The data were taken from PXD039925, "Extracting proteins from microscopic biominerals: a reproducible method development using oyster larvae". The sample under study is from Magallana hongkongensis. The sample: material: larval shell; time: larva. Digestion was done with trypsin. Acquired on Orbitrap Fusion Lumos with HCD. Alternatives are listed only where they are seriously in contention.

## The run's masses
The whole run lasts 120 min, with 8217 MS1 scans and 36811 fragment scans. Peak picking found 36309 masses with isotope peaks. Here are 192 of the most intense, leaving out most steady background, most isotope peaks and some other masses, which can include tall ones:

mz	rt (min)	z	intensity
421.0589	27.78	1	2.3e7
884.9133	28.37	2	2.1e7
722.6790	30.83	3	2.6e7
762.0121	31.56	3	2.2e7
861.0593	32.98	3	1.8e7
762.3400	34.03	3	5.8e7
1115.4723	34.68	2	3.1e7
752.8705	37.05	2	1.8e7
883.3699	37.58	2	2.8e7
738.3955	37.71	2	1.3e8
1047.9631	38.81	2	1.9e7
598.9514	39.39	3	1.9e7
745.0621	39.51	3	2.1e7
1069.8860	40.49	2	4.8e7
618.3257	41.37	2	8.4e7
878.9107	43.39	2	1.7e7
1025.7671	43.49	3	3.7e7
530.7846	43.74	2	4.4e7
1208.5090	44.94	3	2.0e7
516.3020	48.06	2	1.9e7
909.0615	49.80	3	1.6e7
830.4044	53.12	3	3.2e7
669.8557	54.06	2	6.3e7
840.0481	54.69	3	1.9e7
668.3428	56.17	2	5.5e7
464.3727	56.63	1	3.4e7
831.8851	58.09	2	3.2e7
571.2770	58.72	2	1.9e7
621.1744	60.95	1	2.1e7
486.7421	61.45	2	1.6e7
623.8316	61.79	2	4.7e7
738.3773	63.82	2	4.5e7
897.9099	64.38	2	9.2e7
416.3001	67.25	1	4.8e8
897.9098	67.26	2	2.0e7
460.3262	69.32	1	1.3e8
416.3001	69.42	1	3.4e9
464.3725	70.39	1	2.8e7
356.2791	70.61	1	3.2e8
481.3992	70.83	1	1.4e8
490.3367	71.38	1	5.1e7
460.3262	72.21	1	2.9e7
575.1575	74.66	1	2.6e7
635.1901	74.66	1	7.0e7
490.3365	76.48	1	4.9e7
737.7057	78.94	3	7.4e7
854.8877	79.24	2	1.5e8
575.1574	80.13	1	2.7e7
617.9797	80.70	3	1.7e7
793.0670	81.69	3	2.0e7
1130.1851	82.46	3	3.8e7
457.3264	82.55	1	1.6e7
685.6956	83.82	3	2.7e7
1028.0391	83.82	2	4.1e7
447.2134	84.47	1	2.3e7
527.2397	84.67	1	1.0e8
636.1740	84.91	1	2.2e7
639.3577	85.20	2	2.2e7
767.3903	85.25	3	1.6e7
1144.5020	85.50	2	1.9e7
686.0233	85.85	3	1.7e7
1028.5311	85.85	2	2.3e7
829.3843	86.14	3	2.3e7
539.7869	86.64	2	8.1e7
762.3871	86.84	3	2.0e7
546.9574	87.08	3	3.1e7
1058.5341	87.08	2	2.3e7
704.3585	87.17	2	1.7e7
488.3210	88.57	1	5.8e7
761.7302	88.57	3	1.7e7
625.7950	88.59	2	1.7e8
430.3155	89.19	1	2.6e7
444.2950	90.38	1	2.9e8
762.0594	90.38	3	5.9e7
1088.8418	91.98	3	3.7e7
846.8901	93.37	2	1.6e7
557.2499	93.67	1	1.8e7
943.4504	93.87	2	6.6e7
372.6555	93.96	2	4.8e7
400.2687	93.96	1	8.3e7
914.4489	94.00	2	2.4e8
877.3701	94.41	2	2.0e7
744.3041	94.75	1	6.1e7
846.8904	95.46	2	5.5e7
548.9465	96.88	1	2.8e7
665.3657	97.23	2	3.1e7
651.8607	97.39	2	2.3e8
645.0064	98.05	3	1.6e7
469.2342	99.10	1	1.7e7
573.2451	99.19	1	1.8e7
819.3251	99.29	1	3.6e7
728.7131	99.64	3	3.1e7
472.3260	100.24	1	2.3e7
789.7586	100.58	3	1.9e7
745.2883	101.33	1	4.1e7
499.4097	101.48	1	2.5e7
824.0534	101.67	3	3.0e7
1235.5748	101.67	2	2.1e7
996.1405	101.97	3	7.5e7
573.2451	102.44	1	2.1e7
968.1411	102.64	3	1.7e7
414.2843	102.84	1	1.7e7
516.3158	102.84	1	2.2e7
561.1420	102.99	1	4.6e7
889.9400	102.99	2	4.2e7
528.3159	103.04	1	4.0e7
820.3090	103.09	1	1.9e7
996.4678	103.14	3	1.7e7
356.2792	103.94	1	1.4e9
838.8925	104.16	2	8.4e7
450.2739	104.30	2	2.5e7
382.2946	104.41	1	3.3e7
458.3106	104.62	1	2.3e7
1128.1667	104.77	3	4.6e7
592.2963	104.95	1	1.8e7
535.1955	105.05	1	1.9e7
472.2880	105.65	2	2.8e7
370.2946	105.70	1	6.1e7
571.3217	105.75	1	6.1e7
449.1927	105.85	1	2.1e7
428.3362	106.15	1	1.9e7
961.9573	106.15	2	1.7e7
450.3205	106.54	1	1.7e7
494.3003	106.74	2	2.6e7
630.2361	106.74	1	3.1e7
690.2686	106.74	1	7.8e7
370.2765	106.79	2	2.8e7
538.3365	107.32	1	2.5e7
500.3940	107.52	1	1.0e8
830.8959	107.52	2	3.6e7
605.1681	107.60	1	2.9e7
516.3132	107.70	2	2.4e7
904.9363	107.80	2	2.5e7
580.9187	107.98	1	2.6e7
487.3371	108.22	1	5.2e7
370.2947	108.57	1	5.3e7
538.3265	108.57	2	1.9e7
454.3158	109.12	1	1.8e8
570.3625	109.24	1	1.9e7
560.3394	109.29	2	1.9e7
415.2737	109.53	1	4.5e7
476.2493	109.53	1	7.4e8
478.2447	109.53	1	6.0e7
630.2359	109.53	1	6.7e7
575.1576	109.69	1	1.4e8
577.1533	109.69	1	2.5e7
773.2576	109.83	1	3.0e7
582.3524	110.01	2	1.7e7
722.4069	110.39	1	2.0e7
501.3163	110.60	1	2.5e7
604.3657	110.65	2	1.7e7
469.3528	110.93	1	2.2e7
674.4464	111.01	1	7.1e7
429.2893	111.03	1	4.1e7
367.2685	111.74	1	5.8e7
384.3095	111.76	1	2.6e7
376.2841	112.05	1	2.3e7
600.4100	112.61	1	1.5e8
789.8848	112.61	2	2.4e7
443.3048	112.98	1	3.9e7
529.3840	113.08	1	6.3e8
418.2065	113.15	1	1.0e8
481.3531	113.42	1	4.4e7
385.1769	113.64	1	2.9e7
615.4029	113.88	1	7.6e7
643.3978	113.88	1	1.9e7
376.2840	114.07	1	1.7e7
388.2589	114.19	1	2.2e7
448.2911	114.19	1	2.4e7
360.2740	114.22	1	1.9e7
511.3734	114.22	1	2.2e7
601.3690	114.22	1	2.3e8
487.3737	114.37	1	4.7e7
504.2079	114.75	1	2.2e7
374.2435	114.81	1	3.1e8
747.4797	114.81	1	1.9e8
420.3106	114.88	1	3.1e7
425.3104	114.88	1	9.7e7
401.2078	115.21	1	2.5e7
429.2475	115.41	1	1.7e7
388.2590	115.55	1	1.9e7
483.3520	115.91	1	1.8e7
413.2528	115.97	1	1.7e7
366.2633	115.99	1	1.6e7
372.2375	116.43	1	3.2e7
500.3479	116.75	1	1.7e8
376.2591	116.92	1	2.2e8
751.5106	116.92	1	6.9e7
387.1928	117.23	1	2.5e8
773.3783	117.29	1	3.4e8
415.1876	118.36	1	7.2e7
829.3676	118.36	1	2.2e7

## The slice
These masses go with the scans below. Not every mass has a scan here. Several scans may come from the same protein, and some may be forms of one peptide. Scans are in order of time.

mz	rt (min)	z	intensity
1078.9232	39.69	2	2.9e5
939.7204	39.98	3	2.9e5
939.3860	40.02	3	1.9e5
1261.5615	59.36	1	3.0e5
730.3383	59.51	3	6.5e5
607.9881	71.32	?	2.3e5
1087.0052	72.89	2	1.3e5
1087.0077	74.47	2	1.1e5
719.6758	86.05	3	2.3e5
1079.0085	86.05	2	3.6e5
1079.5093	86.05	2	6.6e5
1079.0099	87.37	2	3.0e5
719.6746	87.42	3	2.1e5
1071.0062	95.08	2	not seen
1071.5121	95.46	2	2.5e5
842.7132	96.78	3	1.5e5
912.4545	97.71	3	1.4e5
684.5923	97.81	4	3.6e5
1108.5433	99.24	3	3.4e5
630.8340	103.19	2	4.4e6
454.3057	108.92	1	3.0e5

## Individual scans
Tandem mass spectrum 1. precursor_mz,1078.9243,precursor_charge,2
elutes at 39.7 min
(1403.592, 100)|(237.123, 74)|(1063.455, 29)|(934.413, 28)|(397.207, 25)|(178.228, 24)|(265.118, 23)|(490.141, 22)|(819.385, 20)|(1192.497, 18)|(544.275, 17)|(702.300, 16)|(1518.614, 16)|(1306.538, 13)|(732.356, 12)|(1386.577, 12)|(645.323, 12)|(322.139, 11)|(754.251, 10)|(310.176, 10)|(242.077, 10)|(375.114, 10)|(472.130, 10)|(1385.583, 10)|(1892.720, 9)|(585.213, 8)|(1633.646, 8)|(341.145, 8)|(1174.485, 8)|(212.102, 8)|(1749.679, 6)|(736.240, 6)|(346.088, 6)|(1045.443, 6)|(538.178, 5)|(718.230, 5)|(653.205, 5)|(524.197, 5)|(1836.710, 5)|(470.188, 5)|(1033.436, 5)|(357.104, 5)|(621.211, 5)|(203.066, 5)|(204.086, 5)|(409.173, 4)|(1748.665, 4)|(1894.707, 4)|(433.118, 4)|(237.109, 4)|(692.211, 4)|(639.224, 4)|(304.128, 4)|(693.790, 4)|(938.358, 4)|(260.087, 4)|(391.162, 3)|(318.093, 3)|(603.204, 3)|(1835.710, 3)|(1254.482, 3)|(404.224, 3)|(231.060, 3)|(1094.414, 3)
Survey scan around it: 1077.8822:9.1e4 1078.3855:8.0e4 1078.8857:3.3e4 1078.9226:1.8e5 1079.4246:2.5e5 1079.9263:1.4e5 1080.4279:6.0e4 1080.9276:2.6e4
Matched peaks: 310.176: y2+ +YK; 397.207: y3+ +S; 544.275: y4+ +F; 645.323: y5+ +T; 732.356: y6+ +S; 819.385: y7+ +S; 934.413: y8+ +D; 1063.455: y9+ +E; 1192.497: y10+ +E; 1306.538: y11+ +N; 1403.592: y12+ +P; 702.300: y12++; 1518.614: y13+ +D; 1633.646: y14+ +D; 1748.665: y15+ +D; 1835.710: y16+ +S; 1892.720: y17+ +G; 265.118: b2+ +TY; 322.139: b3+ +G; 409.173: b4+ +S; 524.197: b5+ +D; 639.224: b6+ +D; 754.251: b7+ +D; 1045.443: y9-H2O+; 1174.485: y10-H2O+; 1385.583: y12-H2O+; 1386.577: y12-NH3+; 693.790: y12-NH3++; 938.358: y17-NH3++; 304.128: b3-H2O+; 391.162: b4-H2O+; 621.211: b6-H2O+; 736.240: b7-H2O+; 237.123: a2+; 203.066: internal SD; 212.102: internal PN; 231.060: internal DD; 242.077: internal GSD-H2O; 260.087: internal GSD; 318.093: internal SDD; 341.145: internal PNE; 346.088: internal DDD; 375.114: internal GSDD; 433.118: internal SDDD; 470.188: internal PNEE; 585.213: internal PNEED; 1749.679: y15+ iso1; 1836.710: y16+ iso1
Rank 1: TYGSDDDPNEEDSSTFSYK (confidence 99%)
From: Reticulocalbin-3 (CGI_10008850, K1PH89, Magallana gigas)

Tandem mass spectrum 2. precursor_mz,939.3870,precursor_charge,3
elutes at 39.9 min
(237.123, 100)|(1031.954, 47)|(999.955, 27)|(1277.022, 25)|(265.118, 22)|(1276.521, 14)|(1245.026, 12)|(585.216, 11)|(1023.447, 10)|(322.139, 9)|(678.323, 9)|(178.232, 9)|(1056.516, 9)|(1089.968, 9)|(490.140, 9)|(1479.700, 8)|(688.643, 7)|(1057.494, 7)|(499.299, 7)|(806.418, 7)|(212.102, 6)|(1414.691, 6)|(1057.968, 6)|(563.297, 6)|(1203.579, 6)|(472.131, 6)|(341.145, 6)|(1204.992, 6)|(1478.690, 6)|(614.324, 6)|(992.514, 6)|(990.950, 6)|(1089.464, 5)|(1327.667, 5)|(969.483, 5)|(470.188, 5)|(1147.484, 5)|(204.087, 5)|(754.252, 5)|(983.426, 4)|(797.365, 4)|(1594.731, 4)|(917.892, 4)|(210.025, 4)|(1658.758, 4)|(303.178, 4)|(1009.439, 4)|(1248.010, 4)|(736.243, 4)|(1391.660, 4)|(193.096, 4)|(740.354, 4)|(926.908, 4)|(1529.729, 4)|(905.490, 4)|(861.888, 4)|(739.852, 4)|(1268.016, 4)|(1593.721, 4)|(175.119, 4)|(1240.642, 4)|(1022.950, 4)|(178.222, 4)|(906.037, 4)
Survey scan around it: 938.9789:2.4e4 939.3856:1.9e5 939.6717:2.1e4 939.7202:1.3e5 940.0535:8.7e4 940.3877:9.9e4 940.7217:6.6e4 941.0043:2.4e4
Compared with scan 1, the neutral mass is about 659.31 Da heavier. The peaks in common include scan 1's b2+, b3+ and b7+. Moved by the same mass: scan 1's y2+ to 969.483 (y7+ here), y3+ to 1056.516 (y8+ here), y4+ to 1203.579 (y9+ here), y6+ to 1391.660 (y11+ here), y7+ to 1478.690 (y12+ here).
Matched peaks: 175.119: y1+ +R; 303.178: y2+ +Q; 563.297: y4+ +M[+15.9949]I; 678.323: y5+ +D; 806.418: y6+ +K; 969.483: y7+ +Y; 1056.516: y8+ +S; 1203.579: y9+ +F; 1391.660: y11+ +ST; 1478.690: y12+ +S; 739.852: y12++; 1593.721: y13+ +D; 797.365: y13++; 861.888: y14++ +E; 983.426: y16++ +NE; 1031.954: y17++ +P; 1089.464: y18++ +D; 1248.010: y21++ +SDD; 1276.521: y22++ +G; 265.118: b2+ +TY; 322.139: b3+ +G; 754.252: b7+; 499.299: y4-CH4SO+; 614.324: y5-CH4SO+; 992.514: y8-CH4SO+; 1327.667: y11-CH4SO+; 1414.691: y12-CH4SO+; 1529.729: y13-CH4SO+; 1658.758: y14-CH4SO+; 917.892: y15-NH3++; 999.955: y17-CH4SO++; 1022.950: y17-H2O++; 1023.447: y17-NH3++; 1268.016: y22-NH3++; 736.243: b7-H2O+; 237.123: a2+; 212.102: internal PN; 341.145: internal PNE; 470.188: internal PNEE; 585.216: internal PNEED; 740.354: y12++ iso1; 1089.968: y18++ iso1; 1277.022: y22++ iso1; 1479.700: y12+ iso1; 1594.731: y13+ iso1
Rank 1: TYGSDDDPNEEDSSTFSYKDM[+15.9949]IQR (confidence 99%)
From: Reticulocalbin-3 (CGI_10008850, K1PH89, Magallana gigas)

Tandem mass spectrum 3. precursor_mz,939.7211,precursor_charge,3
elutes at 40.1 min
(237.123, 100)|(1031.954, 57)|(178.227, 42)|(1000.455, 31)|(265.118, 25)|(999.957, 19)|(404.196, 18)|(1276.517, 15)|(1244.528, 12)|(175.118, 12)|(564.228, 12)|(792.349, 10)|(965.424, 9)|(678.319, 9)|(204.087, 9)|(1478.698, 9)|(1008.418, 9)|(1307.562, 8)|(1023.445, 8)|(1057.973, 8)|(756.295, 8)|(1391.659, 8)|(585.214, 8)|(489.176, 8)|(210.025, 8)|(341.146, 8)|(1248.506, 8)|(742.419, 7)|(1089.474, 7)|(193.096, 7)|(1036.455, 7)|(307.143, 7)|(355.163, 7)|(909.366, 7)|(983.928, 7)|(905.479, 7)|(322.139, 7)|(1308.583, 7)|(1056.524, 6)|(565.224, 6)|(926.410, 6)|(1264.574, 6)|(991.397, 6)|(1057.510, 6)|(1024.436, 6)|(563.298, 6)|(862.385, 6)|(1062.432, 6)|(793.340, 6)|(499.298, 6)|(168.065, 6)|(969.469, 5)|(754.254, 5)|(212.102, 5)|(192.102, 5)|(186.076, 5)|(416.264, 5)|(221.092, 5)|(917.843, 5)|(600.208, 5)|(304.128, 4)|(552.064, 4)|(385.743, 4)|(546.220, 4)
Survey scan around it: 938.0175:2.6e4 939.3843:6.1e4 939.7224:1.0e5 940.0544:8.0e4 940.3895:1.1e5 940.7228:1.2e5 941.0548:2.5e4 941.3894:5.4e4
Matched peaks: 175.118: y1+ +R; 416.264: y3+ +IQ; 563.298: y4+ +M[+15.9949]; 678.319: y5+ +D; 969.469: y7+ +YK; 1056.524: y8+ +S; 1391.659: y11+ +STF; 1478.698: y12+ +S; 926.410: y15++ +EED; 1031.954: y17++ +PN; 1089.474: y18++ +D; 1276.517: y22++; 265.118: b2+ +TY; 322.139: b3+ +G; 754.254: b7+; 499.298: y4-CH4SO+; 742.419: y6-CH4SO+; 905.479: y7-CH4SO+; 999.957: y17-CH4SO++; 1023.445: y17-NH3++; 1244.528: y22-CH4SO++; 304.128: b3-H2O+; 1248.506: b22-H2O++; 237.123: a2+; 193.096: internal YG-CO; 212.102: internal PN; 221.092: internal YG; 341.146: internal PNE; 585.214: internal PNEED; 1000.455: y17-CH4SO++ iso1
Rank 1: TYGSDDDPNEEDSSTFSYKDM[+15.9949]IQR via the M+1 peak (confidence 99%)
From: Reticulocalbin-3 (CGI_10008850, K1PH89, Magallana gigas)

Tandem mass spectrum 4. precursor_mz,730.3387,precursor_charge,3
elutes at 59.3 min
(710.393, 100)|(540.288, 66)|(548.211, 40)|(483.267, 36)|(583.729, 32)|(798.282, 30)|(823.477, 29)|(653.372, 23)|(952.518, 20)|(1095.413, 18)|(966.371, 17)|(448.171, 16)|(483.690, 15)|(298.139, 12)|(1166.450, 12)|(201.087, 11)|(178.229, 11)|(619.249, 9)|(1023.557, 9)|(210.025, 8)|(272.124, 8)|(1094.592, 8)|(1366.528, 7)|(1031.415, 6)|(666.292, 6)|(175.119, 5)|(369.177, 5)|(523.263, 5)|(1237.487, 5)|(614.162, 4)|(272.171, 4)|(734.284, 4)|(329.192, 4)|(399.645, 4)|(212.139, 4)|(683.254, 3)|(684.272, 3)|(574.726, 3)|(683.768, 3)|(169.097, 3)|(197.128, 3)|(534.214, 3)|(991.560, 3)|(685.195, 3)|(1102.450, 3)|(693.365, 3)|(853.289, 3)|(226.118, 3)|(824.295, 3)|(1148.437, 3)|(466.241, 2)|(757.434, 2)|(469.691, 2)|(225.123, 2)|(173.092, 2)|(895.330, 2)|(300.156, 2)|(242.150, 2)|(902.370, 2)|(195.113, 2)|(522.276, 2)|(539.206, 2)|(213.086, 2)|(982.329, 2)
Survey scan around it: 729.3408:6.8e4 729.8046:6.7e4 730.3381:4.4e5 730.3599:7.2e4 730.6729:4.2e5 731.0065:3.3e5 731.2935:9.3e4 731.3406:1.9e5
Matched peaks: 175.119: y1+ +R; 272.171: y2+ +P; 329.192: y3+ +G; 483.267: y5+ +PG; 540.288: y6+ +G; 653.372: y7+ +L; 710.393: y8+ +G; 823.477: y9+ +L; 952.518: y10+ +E; 1023.557: y11+ +A; 1094.592: y12+ +A; 242.150: b3+ +LAG; 683.254: b6+ +MM[+31.9898]M[+15.9949]; 798.282: b7+ +D; 895.330: b8+ +P; 966.371: b9+ +A; 1095.413: b10+ +E; 1166.450: b11+ +A; 1237.487: b12+ +A; 1366.528: b13+ +E; 466.241: y5-NH3+; 523.263: y6-NH3+; 693.365: y8-NH3+; 734.284: b7-CH4SO+; 902.370: b9-CH4SO+; 1031.415: b10-CH4SO+; 1102.450: b11-CH4SO+; 1148.437: b11-H2O+; 169.097: internal PA; 173.092: internal AE-CO; 201.087: internal AE; 213.086: internal DP; 272.124: internal AEA; 298.139: internal PAE; 300.156: internal ELG; 369.177: internal PAEA
Rank 1: LAGMM[+31.9898]M[+15.9949]DPAEAAELGLGPGGPR (confidence 35%); LAGM[+15.9949]M[+31.9898]MDPAEAAELGLGPGGPR (confidence 30%); LAGM[+15.9949]MM[+31.9898]DPAEAAELGLGPGGPR (confidence 25%)
Same sequence; the site is what is uncertain.
From: Chitin-binding type-4 domain-containing protein (A0A8W8P0S3, Magallana gigas)

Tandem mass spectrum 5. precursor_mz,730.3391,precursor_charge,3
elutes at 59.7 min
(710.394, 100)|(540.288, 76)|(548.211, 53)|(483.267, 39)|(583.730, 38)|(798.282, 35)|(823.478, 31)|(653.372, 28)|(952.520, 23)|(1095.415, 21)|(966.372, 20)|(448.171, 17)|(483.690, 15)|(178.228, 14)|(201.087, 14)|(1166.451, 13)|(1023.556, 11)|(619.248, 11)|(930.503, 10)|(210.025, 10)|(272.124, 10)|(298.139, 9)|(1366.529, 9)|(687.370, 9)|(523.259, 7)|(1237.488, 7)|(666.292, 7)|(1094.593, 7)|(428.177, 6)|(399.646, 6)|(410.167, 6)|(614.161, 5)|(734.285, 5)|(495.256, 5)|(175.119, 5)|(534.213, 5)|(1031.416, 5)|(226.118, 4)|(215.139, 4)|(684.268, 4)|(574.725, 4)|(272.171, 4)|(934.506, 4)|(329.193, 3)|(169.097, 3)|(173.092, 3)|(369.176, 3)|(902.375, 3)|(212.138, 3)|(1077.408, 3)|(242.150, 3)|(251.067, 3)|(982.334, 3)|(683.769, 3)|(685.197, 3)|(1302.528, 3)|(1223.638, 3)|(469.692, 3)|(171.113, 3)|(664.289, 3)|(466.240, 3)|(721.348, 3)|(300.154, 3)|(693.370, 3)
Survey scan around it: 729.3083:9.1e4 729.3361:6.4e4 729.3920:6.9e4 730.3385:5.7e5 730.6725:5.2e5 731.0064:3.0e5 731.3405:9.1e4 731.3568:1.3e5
Matched peaks: 175.119: y1+ +R; 272.171: y2+ +P; 329.193: y3+ +G; 483.267: y5+ +PG; 540.288: y6+ +G; 653.372: y7+ +L; 710.394: y8+ +G; 823.478: y9+ +L; 952.520: y10+ +E; 1023.556: y11+ +A; 1094.593: y12+ +A; 1223.638: y13+ +E; 242.150: b3+ +LAG; 798.282: b7+; 966.372: b9+ +PA; 1095.415: b10+ +E; 1166.451: b11+ +A; 1237.488: b12+ +A; 1366.529: b13+ +E; 466.240: y5-NH3+; 523.259: y6-NH3+; 693.370: y8-NH3+; 934.506: y10-H2O+; 734.285: b7-CH4SO+; 902.375: b9-CH4SO+; 1031.416: b10-CH4SO+; 1077.408: b10-H2O+; 1302.528: b13-CH4SO+; 169.097: internal PA; 171.113: internal LG; 173.092: internal AE-CO; 201.087: internal AE; 272.124: internal AEA; 298.139: internal PAE; 300.154: internal ELG; 369.176: internal PAEA
Rank 1: LAGM[+31.9898]M[+15.9949]MDPAEAAELGLGPGGPR (confidence 35%); LAGMM[+31.9898]M[+15.9949]DPAEAAELGLGPGGPR (confidence 30%); LAGM[+31.9898]MM[+15.9949]DPAEAAELGLGPGGPR (confidence 25%)
Same sequence; the site is what is uncertain.
From: Chitin-binding type-4 domain-containing protein (A0A8W8P0S3, Magallana gigas)

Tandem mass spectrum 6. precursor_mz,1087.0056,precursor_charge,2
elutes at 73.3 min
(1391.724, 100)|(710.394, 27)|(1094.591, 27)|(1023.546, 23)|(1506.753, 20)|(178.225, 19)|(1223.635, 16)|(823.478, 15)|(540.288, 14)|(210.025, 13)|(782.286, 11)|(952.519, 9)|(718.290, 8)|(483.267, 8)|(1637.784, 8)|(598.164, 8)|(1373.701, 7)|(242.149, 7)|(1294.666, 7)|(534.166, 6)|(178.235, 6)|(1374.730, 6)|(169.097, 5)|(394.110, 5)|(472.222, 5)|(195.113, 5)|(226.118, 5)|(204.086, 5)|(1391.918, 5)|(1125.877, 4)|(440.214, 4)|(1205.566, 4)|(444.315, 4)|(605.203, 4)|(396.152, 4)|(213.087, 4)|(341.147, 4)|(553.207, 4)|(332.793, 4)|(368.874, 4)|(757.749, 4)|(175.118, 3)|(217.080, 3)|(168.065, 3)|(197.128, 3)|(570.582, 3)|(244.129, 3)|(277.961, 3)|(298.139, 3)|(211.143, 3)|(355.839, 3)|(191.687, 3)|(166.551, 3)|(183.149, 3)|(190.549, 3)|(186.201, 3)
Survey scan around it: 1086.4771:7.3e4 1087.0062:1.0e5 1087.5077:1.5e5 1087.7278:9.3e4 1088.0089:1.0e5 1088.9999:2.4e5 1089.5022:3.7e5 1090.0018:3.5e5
Matched peaks: 175.118: y1+ +R; 483.267: y5+; 540.288: y6+ +G; 710.394: y8+ +GL; 823.478: y9+ +L; 952.519: y10+ +E; 1094.591: y12+ +AA; 1223.635: y13+ +E; 1294.666: y14+ +A; 1391.724: y15+ +P; 1506.753: y16+ +D; 1637.784: y17+ +M; 242.149: b3+ +LAG; 782.286: b7+; 472.222: b5-CH4SO+; 718.290: b7-CH4SO+; 169.097: internal PA; 213.087: internal DP; 298.139: internal PAE; 394.110: internal M[+15.9949]MD; 440.214: internal PAEAA
Rank 1: LAGM[+15.9949]M[+15.9949]MDPAEAAELGLGPGGPR (confidence 85%); LAGM[+15.9949]MM[+15.9949]DPAEAAELGLGPGGPR (confidence 10%); LAGMM[+15.9949]M[+15.9949]DPAEAAELGLGPGGPR (confidence 5%)
Same sequence; the site is what is uncertain.
From: Chitin-binding type-4 domain-containing protein (A0A8W8P0S3, Magallana gigas)

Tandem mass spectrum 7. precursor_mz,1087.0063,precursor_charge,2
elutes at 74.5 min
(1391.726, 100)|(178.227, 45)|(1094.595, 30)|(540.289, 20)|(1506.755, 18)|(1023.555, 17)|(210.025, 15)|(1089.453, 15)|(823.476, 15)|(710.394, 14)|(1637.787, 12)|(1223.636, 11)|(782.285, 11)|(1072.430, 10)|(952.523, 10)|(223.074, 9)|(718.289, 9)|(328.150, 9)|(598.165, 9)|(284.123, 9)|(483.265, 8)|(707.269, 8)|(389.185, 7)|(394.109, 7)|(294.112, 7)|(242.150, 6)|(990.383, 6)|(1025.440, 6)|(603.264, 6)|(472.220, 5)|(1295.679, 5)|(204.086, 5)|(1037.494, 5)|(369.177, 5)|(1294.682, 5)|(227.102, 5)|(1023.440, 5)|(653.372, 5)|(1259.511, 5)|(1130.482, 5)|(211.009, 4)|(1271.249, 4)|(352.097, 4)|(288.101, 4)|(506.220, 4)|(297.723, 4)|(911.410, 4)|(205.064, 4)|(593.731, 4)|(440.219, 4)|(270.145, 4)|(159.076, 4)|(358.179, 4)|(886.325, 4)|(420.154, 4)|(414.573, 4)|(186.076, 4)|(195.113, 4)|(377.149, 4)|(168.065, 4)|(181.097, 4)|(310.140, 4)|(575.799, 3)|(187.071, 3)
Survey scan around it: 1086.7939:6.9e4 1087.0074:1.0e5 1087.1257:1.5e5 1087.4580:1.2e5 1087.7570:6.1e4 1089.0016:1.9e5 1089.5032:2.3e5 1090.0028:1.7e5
Same precursor as scan 6. The peaks in common include scan 6's y9+, y10+, y12+, y13+, y14+, y15+, y16+ and y17+.
Matched peaks: 483.265: y5+; 540.289: y6+ +G; 653.372: y7+ +L; 710.394: y8+ +G; 823.476: y9+ +L; 952.523: y10+ +E; 1023.555: y11+ +A; 1094.595: y12+ +A; 1223.636: y13+ +E; 1294.682: y14+ +A; 1391.726: y15+ +P; 1506.755: y16+ +D; 1637.787: y17+ +M; 242.150: b3+ +LAG; 389.185: b4+ +M[+15.9949]; 782.285: b7+ +M[+15.9949]MD; 472.220: b5-CH4SO+; 603.264: b6-CH4SO+; 718.289: b7-CH4SO+; 205.064: internal GM[+15.9949]; 284.123: internal DPA; 352.097: internal GM[+15.9949]M[+15.9949]; 369.177: internal PAEA; 394.109: internal M[+15.9949]MD; 1295.679: y14+ iso1
Rank 1: LAGM[+15.9949]M[+15.9949]MDPAEAAELGLGPGGPR (confidence 90%); LAGM[+15.9949]MM[+15.9949]DPAEAAELGLGPGGPR (confidence 5%)
Same sequence; the site is what is uncertain.
From: Chitin-binding type-4 domain-containing protein (A0A8W8P0S3, Magallana gigas)

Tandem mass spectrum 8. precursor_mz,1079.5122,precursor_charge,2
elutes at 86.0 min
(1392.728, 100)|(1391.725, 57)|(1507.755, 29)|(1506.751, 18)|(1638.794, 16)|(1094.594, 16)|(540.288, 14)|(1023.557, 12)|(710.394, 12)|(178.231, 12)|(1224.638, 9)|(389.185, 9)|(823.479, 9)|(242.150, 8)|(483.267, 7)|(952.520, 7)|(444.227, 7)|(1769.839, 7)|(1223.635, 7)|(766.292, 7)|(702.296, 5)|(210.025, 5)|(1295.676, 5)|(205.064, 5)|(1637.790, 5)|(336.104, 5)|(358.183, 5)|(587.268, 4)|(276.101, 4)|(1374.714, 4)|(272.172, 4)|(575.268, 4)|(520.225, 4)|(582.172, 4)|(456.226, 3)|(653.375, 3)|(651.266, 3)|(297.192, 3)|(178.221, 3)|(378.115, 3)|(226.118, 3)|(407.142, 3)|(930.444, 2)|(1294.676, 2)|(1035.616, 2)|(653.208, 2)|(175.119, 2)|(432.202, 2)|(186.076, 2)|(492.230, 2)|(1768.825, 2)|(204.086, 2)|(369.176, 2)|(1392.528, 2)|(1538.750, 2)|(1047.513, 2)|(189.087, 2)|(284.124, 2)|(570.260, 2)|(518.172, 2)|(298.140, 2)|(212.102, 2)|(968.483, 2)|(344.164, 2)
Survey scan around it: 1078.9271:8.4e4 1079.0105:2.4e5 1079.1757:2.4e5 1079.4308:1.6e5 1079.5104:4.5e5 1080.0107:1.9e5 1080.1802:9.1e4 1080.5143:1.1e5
Matched peaks: 175.119: y1+ +R; 272.172: y2+ +P; 483.267: y5+ +PGG; 540.288: y6+ +G; 653.375: y7+ +L; 710.394: y8+ +G; 823.479: y9+ +L; 952.520: y10+ +E; 1023.557: y11+ +A; 1094.594: y12+ +A; 1223.635: y13+ +E; 1294.676: y14+ +A; 1391.725: y15+ +P; 1506.751: y16+ +D; 1637.790: y17+ +M; 1768.825: y18+ +M; 242.150: b3+ +LAG; 389.185: b4+ +M[+15.9949]; 520.225: b5+ +M; 651.266: b6+ +M; 766.292: b7+ +D; 456.226: b5-CH4SO+; 587.268: b6-CH4SO+; 702.296: b7-CH4SO+; 492.230: a5+; 205.064: internal GM[+15.9949]; 212.102: internal GPG; 276.101: internal AGM[+15.9949]; 284.124: internal DPA; 298.140: internal PAE; 336.104: internal GM[+15.9949]M; 369.176: internal PAEA; 378.115: internal MMD; 407.142: internal AGM[+15.9949]M; 1224.638: y13+ iso1; 1295.676: y14+ iso1; 1392.728: y15+ iso1; 1507.755: y16+ iso1; 1638.794: y17+ iso1; 1769.839: y18+ iso1
Rank 1: LAGM[+15.9949]MMDPAEAAELGLGPGGPR via the M+1 peak (confidence 98%)
From: Chitin-binding type-4 domain-containing protein (A0A8W8P0S3, Magallana gigas)

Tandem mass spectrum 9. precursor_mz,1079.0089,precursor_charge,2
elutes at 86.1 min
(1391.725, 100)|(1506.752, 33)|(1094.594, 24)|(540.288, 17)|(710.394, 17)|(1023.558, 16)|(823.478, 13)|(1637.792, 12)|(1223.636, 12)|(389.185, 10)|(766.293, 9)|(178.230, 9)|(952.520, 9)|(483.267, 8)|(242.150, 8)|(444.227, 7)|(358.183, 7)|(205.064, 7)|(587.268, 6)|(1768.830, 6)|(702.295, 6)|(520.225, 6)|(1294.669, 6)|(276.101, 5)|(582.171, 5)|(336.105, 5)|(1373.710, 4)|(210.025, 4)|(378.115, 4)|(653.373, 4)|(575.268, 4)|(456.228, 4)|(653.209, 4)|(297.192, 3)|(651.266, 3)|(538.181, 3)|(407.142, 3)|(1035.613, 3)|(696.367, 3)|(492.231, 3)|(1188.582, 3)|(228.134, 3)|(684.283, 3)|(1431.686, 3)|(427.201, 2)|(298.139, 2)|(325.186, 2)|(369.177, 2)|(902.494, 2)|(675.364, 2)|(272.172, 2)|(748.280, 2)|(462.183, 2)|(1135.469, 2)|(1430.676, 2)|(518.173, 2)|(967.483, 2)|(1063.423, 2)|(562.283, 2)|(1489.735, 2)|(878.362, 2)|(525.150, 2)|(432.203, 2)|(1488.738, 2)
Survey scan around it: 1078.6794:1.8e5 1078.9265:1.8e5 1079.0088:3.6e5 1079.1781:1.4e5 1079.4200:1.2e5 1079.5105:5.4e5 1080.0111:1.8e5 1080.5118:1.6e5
Against scan 6, the neutral mass is about 15.99 Da lighter. Recurring here: that scan's y9+, y10+, y12+, y13+, y14+, y15+, y16+ and y17+. Shifted by that mass: scan 6's b7+ to 766.293.
Matched peaks: 272.172: y2+ +PR; 483.267: y5+ +PGG; 540.288: y6+ +G; 653.373: y7+ +L; 710.394: y8+ +G; 823.478: y9+ +L; 952.520: y10+ +E; 1023.558: y11+ +A; 1094.594: y12+ +A; 1223.636: y13+ +E; 1294.669: y14+ +A; 1391.725: y15+ +P; 696.367: y15++; 1506.752: y16+ +D; 1637.792: y17+ +M; 1768.830: y18+ +M; 242.150: b3+ +LAG; 389.185: b4+ +M[+15.9949]; 520.225: b5+ +M; 651.266: b6+ +M; 766.293: b7+ +D; 1063.423: b10+ +PAE; 1373.710: y15-H2O+; 1488.738: y16-H2O+; 1489.735: y16-NH3+; 325.186: b4-CH4SO+; 456.228: b5-CH4SO+; 587.268: b6-CH4SO+; 702.295: b7-CH4SO+; 748.280: b7-H2O+; 492.231: a5+; 205.064: internal GM[+15.9949]; 228.134: internal GLG; 276.101: internal AGM[+15.9949]; 298.139: internal PAE; 336.105: internal GM[+15.9949]M; 369.177: internal PAEA; 378.115: internal MMD; 407.142: internal AGM[+15.9949]M; 525.150: internal M[+15.9949]MMD
Rank 1: LAGM[+15.9949]MMDPAEAAELGLGPGGPR (confidence 99%)
From: Chitin-binding type-4 domain-containing protein (A0A8W8P0S3, Magallana gigas)

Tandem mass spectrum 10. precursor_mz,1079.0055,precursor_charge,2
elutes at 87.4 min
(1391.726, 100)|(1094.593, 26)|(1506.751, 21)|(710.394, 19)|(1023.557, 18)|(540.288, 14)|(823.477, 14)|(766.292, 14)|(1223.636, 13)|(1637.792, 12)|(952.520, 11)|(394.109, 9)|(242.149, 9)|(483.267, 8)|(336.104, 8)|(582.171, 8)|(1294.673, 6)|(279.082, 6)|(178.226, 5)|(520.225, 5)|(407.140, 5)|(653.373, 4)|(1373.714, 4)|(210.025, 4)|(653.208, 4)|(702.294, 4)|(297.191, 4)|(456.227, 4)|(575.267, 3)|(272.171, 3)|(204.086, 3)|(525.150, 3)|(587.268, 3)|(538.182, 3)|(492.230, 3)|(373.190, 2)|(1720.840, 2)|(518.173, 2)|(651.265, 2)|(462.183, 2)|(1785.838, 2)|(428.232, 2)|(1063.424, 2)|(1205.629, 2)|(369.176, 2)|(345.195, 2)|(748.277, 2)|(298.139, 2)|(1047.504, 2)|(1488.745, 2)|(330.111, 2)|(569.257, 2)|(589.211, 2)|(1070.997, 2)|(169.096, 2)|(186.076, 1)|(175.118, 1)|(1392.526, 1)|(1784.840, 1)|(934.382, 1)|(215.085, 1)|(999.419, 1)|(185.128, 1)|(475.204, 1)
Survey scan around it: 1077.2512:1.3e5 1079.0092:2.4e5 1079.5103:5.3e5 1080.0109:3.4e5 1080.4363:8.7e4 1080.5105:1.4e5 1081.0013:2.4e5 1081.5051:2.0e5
Same precursor as scan 9. A modification may sit on another residue here, which would move the fragments between the two sites. Shared peaks include that scan's y10+, y11+, y12+, y13+, y14+, y15+, y16+ and y17+.
Matched peaks: 175.118: y1+ +R; 272.171: y2+ +P; 483.267: y5+ +PGG; 540.288: y6+ +G; 653.373: y7+ +L; 710.394: y8+ +G; 823.477: y9+ +L; 952.520: y10+ +E; 1023.557: y11+ +A; 1094.593: y12+ +A; 1223.636: y13+ +E; 1294.673: y14+ +A; 1391.726: y15+ +P; 1506.751: y16+ +D; 1637.792: y17+ +M; 1784.840: y18+ +M[+15.9949]; 185.128: b2+ +LA; 242.149: b3+ +G; 373.190: b4+ +M; 520.225: b5+ +M[+15.9949]; 651.265: b6+ +M; 766.292: b7+ +D; 934.382: b9+ +PA; 1063.424: b10+ +E; 1205.629: y13-H2O+; 1373.714: y15-H2O+; 1488.745: y16-H2O+; 1720.840: y18-CH4SO+; 456.227: b5-CH4SO+; 587.268: b6-CH4SO+; 702.294: b7-CH4SO+; 748.277: b7-H2O+; 999.419: b10-CH4SO+; 345.195: a4+; 492.230: a5+; 169.096: internal PA; 279.082: internal MM[+15.9949]; 298.139: internal PAE; 336.104: internal GMM[+15.9949]; 369.176: internal PAEA; 394.109: internal M[+15.9949]MD; 407.140: internal AGMM[+15.9949]; 525.150: internal MM[+15.9949]MD; 569.257: internal PAEAAE; 1785.838: y18+ iso1
Rank 1: LAGMM[+15.9949]MDPAEAAELGLGPGGPR (confidence 98%)
From: Chitin-binding type-4 domain-containing protein (A0A8W8P0S3, Magallana gigas)

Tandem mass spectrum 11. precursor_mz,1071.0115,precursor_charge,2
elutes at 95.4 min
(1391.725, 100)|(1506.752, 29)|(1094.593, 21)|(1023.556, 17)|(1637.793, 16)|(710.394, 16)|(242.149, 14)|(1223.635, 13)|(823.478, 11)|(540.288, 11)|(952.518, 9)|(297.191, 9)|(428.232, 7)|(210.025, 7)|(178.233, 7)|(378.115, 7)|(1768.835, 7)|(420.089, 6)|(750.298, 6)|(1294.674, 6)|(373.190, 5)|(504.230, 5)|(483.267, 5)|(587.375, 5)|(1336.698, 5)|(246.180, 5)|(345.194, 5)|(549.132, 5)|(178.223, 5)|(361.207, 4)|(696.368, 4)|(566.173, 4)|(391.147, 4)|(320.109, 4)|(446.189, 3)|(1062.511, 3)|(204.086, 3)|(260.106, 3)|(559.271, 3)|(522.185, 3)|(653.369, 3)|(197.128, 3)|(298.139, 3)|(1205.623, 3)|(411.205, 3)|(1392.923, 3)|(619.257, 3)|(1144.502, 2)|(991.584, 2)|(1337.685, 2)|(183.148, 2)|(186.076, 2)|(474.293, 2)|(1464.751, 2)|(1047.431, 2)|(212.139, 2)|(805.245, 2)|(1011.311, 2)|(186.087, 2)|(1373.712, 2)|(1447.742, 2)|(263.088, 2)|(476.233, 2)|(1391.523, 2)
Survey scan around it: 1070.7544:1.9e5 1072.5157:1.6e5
Against scan 10, the neutral mass is about 15.99 Da lighter. Shared peaks include scan 10's y10+, y11+, y12+, y13+, y14+, y15+, y16+ and y17+. Moved by the same mass: that scan's b5+ to 504.230, b7+ to 750.298, b10+ to 1047.431, y18+ to 1768.835.
Matched peaks: 483.267: y5+; 540.288: y6+ +G; 653.369: y7+ +L; 710.394: y8+ +G; 823.478: y9+ +L; 952.518: y10+ +E; 1023.556: y11+ +A; 1094.593: y12+ +A; 1223.635: y13+ +E; 1294.674: y14+ +A; 1391.725: y15+ +P; 696.368: y15++; 1506.752: y16+ +D; 1637.793: y17+ +M; 1768.835: y18+ +M; 242.149: b3+ +LAG; 373.190: b4+ +M; 504.230: b5+ +M; 750.298: b7+ +MD; 1047.431: b10+ +PAE; 1205.623: y13-H2O+; 1373.712: y15-H2O+; 345.194: a4+; 476.233: a5+; 260.106: internal AGM; 263.088: internal MM; 298.139: internal PAE; 320.109: internal GMM; 378.115: internal MMD; 391.147: internal AGMM
Rank 1: LAGMMMDPAEAAELGLGPGGPR (confidence 99%)
From: Chitin-binding type-4 domain-containing protein (A0A8W8P0S3, Magallana gigas)

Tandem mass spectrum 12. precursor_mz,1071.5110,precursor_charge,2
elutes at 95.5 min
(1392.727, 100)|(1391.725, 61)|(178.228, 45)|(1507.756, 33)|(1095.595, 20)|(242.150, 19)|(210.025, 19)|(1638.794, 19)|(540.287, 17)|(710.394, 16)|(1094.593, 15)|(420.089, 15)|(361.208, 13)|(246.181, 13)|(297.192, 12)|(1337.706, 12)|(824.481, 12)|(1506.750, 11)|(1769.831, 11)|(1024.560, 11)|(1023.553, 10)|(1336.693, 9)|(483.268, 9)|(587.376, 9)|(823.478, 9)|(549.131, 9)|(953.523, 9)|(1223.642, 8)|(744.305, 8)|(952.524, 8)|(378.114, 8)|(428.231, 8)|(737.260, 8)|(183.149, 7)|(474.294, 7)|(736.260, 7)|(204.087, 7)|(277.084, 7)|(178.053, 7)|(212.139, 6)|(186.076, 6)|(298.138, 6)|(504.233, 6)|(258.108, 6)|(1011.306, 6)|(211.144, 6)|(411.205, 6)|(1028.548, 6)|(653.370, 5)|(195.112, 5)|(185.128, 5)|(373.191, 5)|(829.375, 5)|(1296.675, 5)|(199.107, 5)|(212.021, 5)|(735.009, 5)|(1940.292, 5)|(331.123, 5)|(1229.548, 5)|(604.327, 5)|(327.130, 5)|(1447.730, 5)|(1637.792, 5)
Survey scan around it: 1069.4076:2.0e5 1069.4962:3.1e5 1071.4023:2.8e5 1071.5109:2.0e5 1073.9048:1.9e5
Matched peaks: 483.268: y5+; 540.287: y6+ +G; 653.370: y7+ +L; 710.394: y8+ +G; 823.478: y9+ +L; 952.524: y10+ +E; 1023.553: y11+ +A; 1094.593: y12+ +A; 1223.642: y13+ +E; 1391.725: y15+ +PA; 1506.750: y16+ +D; 1637.792: y17+ +M; 185.128: b2+ +LA; 242.150: b3+ +G; 373.191: b4+ +M; 504.233: b5+ +M; 298.138: internal PAE; 378.114: internal MMD; 824.481: y9+ iso1; 953.523: y10+ iso1; 1024.560: y11+ iso1; 1095.595: y12+ iso1; 1392.727: y15+ iso1; 1507.756: y16+ iso1; 1638.794: y17+ iso1
Rank 1: LAGMMMDPAEAAELGLGPGGPR via the M+1 peak (confidence 99%)
From: Chitin-binding type-4 domain-containing protein (A0A8W8P0S3, Magallana gigas)

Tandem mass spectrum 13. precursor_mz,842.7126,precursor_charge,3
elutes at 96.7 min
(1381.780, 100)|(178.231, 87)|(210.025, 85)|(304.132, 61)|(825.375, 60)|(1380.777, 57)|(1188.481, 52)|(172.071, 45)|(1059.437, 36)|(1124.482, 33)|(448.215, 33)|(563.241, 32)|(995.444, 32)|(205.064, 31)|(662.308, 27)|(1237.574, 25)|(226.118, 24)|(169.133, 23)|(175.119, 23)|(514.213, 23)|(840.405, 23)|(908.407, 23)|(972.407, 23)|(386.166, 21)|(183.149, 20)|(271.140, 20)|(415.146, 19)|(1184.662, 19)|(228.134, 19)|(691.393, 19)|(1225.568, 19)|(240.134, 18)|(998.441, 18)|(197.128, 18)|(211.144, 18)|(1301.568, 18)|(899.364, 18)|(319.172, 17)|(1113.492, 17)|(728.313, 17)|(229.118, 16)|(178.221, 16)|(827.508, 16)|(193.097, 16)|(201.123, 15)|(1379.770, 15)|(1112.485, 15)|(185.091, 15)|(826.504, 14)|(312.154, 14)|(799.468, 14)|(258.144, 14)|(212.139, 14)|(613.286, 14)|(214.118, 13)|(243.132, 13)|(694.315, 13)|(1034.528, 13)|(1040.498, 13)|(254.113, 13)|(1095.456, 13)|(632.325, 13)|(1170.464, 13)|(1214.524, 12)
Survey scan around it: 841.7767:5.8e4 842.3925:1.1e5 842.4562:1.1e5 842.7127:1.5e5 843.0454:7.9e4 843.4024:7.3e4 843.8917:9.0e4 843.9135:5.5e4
Matched peaks: 175.119: y1+ +R; 319.172: y3+ +GS; 448.215: y4+ +E; 563.241: y5+ +D; 662.308: y6+ +V; 825.375: y7+ +Y; 972.407: y8+ +M[+15.9949]; 1059.437: y9+ +S; 1188.481: y10+ +E; 1301.568: y11+ +L; 172.071: b2+ +GN; 271.140: b3+ +V; 386.166: b4+ +D; 899.364: b9+; 998.441: b10+ +V; 1112.485: b11+ +N; 1225.568: b12+ +L; 908.407: y8-CH4SO+; 995.444: y9-CH4SO+; 1124.482: y10-CH4SO+; 1170.464: y10-H2O+; 1237.574: y11-CH4SO+; 254.113: b3-NH3+; 1095.456: b11-NH3+; 312.154: internal VDP; 415.146: internal DPDS; 514.213: internal PDSDV; 613.286: internal PDSDVV; 1113.492: b11+ iso1
Rank 1: GNVDPDSDVVNLLESM[+15.9949]YVDEGSR (confidence 99%)
From: Metalloendopeptidase (CGI_10025876, K1QWK6, Magallana gigas)

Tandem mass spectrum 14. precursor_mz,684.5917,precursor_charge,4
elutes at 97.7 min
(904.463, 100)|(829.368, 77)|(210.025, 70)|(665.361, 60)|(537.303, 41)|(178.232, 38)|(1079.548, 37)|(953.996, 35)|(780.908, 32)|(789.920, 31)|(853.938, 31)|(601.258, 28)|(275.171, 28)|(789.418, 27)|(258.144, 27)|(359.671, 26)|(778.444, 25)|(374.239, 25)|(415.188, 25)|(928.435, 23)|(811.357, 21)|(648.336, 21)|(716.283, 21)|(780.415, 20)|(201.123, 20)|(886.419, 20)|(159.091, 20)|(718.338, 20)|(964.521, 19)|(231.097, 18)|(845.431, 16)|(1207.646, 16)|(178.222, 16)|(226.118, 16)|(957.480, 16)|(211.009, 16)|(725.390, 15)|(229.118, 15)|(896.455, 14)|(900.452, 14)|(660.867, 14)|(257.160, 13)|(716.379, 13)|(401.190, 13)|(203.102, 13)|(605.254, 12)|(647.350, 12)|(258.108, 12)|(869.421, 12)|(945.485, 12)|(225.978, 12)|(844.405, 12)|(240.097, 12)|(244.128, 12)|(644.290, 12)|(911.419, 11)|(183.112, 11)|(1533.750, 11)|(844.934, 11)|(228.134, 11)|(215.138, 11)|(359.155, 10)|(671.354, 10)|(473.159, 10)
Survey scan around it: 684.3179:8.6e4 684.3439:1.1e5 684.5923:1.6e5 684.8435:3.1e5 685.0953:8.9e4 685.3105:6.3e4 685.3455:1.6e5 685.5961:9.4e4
Matched peaks: 275.171: y2+ +QK; 374.239: y3+ +V; 537.303: y4+ +Y; 665.361: y5+ +Q; 778.444: y6+ +I; 964.521: y7+ +W; 1079.548: y8+ +D; 1207.646: y9+ +K; 660.867: y10++ +L; 725.390: y11++ +E; 789.418: y12++ +Q; 853.938: y13++ +E; 904.463: y14++ +T; 953.996: y15++ +V; 229.118: b2+ +ID; 644.290: b6+; 829.368: b8+ +GQ; 415.188: b8++; 928.435: b9+ +V; 886.419: b16++; 257.160: y2-H2O+; 258.144: y2-NH3+; 648.336: y5-NH3+; 716.379: y11-H2O++; 780.415: y12-H2O++; 780.908: y12-NH3++; 844.934: y13-H2O++; 845.431: y13-NH3++; 945.485: y15-NH3++; 811.357: b8-H2O+; 201.123: a2+; 203.102: internal TE-CO; 228.134: internal QV; 231.097: internal TE; 240.097: internal EQ-H2O; 244.128: internal DK; 258.108: internal EQ; 359.155: internal DKD; 159.091: W immonium; 789.920: y12++ iso1
Rank 1: IDKDGDGQVTEQELKDWIQYVQK (confidence 99%)
From: Reticulocalbin-3 (CGI_10008850, K1PH89, Magallana gigas)

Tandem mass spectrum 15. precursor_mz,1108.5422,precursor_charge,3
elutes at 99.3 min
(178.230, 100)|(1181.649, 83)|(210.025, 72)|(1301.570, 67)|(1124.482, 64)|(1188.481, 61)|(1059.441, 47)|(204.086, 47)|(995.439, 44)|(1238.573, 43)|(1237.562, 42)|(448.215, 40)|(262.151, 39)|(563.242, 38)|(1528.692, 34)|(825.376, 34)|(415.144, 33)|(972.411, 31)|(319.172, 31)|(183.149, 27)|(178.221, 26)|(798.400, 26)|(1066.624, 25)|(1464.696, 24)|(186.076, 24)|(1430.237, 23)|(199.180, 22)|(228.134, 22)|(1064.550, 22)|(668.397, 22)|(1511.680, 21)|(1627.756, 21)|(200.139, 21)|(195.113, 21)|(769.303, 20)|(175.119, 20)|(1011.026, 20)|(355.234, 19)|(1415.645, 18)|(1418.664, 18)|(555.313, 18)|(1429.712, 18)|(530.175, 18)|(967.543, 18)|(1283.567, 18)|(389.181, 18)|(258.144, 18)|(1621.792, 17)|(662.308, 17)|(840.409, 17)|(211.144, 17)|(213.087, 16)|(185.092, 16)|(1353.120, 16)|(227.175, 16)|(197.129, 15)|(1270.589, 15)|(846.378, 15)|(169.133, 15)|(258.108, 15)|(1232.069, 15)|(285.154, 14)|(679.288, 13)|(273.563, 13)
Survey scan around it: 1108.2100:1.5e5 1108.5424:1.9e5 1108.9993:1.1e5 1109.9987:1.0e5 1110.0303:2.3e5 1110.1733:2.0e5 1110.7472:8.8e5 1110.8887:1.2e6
Matched peaks: 175.119: y1+ +R; 262.151: y2+ +S; 319.172: y3+ +G; 448.215: y4+ +E; 563.242: y5+ +D; 662.308: y6+ +V; 825.376: y7+ +Y; 972.411: y8+ +M[+15.9949]; 1059.441: y9+ +S; 1188.481: y10+ +E; 1301.570: y11+ +L; 1528.692: y13+ +NL; 1627.756: y14+ +V; 227.175: b2+ +LI; 355.234: b3+ +Q; 555.313: b5+ +Q[+0.9840]A; 668.397: b6+ +L; 1066.624: b10+; 1181.649: b11+ +D; 798.400: b15++; 1011.026: b19++; 995.439: y9-CH4SO+; 1124.482: y10-CH4SO+; 1237.562: y11-CH4SO+; 1283.567: y11-H2O+; 1464.696: y13-CH4SO+; 1511.680: y13-NH3+; 199.180: a2+; 185.092: internal DP-CO; 200.139: internal NL-CO; 213.087: internal DP; 228.134: internal NL; 258.108: internal QQ[+0.9840]; 415.144: internal DPDS; 1238.573: y11-CH4SO+ iso1
Rank 1: LIQQ[+0.9840]ALKGNVDPDSDVVNLLESM[+15.9949]YVDEGSR via the M+2 peak (confidence 85%)
From: Metalloendopeptidase (CGI_10025876, K1QWK6, Magallana gigas)

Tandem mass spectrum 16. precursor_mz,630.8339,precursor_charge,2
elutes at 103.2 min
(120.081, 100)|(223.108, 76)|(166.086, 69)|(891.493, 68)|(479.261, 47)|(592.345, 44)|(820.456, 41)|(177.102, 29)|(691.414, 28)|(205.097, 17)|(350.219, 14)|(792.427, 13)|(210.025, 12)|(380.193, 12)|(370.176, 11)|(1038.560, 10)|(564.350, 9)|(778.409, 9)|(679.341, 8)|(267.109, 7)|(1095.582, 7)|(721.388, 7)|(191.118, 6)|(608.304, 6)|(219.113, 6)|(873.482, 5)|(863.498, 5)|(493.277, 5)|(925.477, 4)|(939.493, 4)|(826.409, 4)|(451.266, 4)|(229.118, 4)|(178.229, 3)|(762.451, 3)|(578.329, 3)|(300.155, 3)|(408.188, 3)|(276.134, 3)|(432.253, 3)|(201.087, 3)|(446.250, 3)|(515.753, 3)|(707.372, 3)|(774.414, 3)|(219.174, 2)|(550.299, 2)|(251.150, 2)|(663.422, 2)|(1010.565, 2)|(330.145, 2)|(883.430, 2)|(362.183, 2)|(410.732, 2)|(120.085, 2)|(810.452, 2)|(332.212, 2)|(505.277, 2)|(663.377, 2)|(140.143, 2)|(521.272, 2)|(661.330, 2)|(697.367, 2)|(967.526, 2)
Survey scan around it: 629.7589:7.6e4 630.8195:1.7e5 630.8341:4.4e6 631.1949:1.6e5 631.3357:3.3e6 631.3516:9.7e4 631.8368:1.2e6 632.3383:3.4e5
Matched peaks: 166.086: y1+ +F; 223.108: y2+ +G; 370.176: y3+ +F; 350.219: b3+ +VLH; 479.261: b4+ +E; 592.345: b5+ +I; 691.414: b6+ +V; 820.456: b7+ +E; 410.732: b7++; 891.493: b8+ +A; 446.250: b8++; 1038.560: b9+ +F; 1095.582: b10+ +G; 205.097: y2-H2O+; 515.753: y9-H2O++; 332.212: b3-H2O+; 873.482: b8-H2O+; 451.266: a4+; 564.350: a5+; 663.422: a6+; 863.498: a8+; 1010.565: a9+; 191.118: internal AF-CO; 201.087: internal EA; 219.113: internal AF; 229.118: internal VE; 251.150: internal LH; 267.109: internal HE; 276.134: internal AFG; 300.155: internal VEA; 362.183: internal LHE-H2O; 380.193: internal LHE; 493.277: internal LHEI; 120.081: F immonium
Rank 1: VLHEIVEAFGF (confidence 99%)
From: Chitin-binding type-4 domain-containing protein (A0A8W8P0S3, Magallana gigas)

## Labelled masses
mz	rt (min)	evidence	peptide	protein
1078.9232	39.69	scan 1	TYGSDDDPNEEDSSTFSYK	Reticulocalbin-3 (K1PH89)
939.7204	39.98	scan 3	TYGSDDDPNEEDSSTFSYKDM[+15.9949]IQR via the M+1 peak	Reticulocalbin-3 (K1PH89)
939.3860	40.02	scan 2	TYGSDDDPNEEDSSTFSYKDM[+15.9949]IQR	Reticulocalbin-3 (K1PH89)
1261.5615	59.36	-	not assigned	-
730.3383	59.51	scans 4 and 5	LAGMM[+31.9898]M[+15.9949]DPAEAAELGLGPGGPR (site uncertain)	Chitin-binding type-4 domain-containing protein (A0A8W8P0S3)
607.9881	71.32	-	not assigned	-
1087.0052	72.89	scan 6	LAGM[+15.9949]M[+15.9949]MDPAEAAELGLGPGGPR (site uncertain)	Chitin-binding type-4 domain-containing protein (A0A8W8P0S3)
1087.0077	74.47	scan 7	LAGM[+15.9949]M[+15.9949]MDPAEAAELGLGPGGPR (site uncertain)	Chitin-binding type-4 domain-containing protein (A0A8W8P0S3)
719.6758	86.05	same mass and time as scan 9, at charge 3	LAGM[+15.9949]MMDPAEAAELGLGPGGPR	Chitin-binding type-4 domain-containing protein (A0A8W8P0S3)
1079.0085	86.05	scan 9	LAGM[+15.9949]MMDPAEAAELGLGPGGPR	Chitin-binding type-4 domain-containing protein (A0A8W8P0S3)
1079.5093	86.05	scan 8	LAGM[+15.9949]MMDPAEAAELGLGPGGPR via the M+1 peak	Chitin-binding type-4 domain-containing protein (A0A8W8P0S3)
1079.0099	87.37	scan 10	LAGMM[+15.9949]MDPAEAAELGLGPGGPR	Chitin-binding type-4 domain-containing protein (A0A8W8P0S3)
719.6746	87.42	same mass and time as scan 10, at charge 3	LAGMM[+15.9949]MDPAEAAELGLGPGGPR	Chitin-binding type-4 domain-containing protein (A0A8W8P0S3)
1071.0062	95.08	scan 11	LAGMMMDPAEAAELGLGPGGPR	Chitin-binding type-4 domain-containing protein (A0A8W8P0S3)
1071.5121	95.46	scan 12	LAGMMMDPAEAAELGLGPGGPR via the M+1 peak	Chitin-binding type-4 domain-containing protein (A0A8W8P0S3)
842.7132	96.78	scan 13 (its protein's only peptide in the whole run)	GNVDPDSDVVNLLESM[+15.9949]YVDEGSR	Metalloendopeptidase (K1QWK6) (rests on one peptide)
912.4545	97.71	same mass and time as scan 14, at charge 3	IDKDGDGQVTEQELKDWIQYVQK	Reticulocalbin-3 (K1PH89)
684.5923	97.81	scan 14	IDKDGDGQVTEQELKDWIQYVQK	Reticulocalbin-3 (K1PH89)
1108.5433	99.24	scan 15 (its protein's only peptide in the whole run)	LIQQ[+0.9840]ALKGNVDPDSDVVNLLESM[+15.9949]YVDEGSR via the M+2 peak	Metalloendopeptidase (K1QWK6) (rests on one peptide)
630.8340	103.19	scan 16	VLHEIVEAFGF	Chitin-binding type-4 domain-containing protein (A0A8W8P0S3)
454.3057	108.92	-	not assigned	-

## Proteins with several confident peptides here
- Scans 1, 2, 3 and 14: 3 peptides of Reticulocalbin-3 (CGI_10008850, K1PH89, Magallana gigas). These scans cover residues 97-119 and 149-172 of its 406 residues.
- Scans 4, 5, 6, 7, 8, 9, 10, 11, 12 and 16: 2 peptides of Chitin-binding type-4 domain-containing protein (A0A8W8P0S3, Magallana gigas). These scans cover residues 2646-2667 and 2689-2699 of its 2699 residues.
- Scans 13 and 15: 2 peptides of Metalloendopeptidase (CGI_10025876, K1QWK6, Magallana gigas). These scans cover residues 146-175 of its 2871 residues.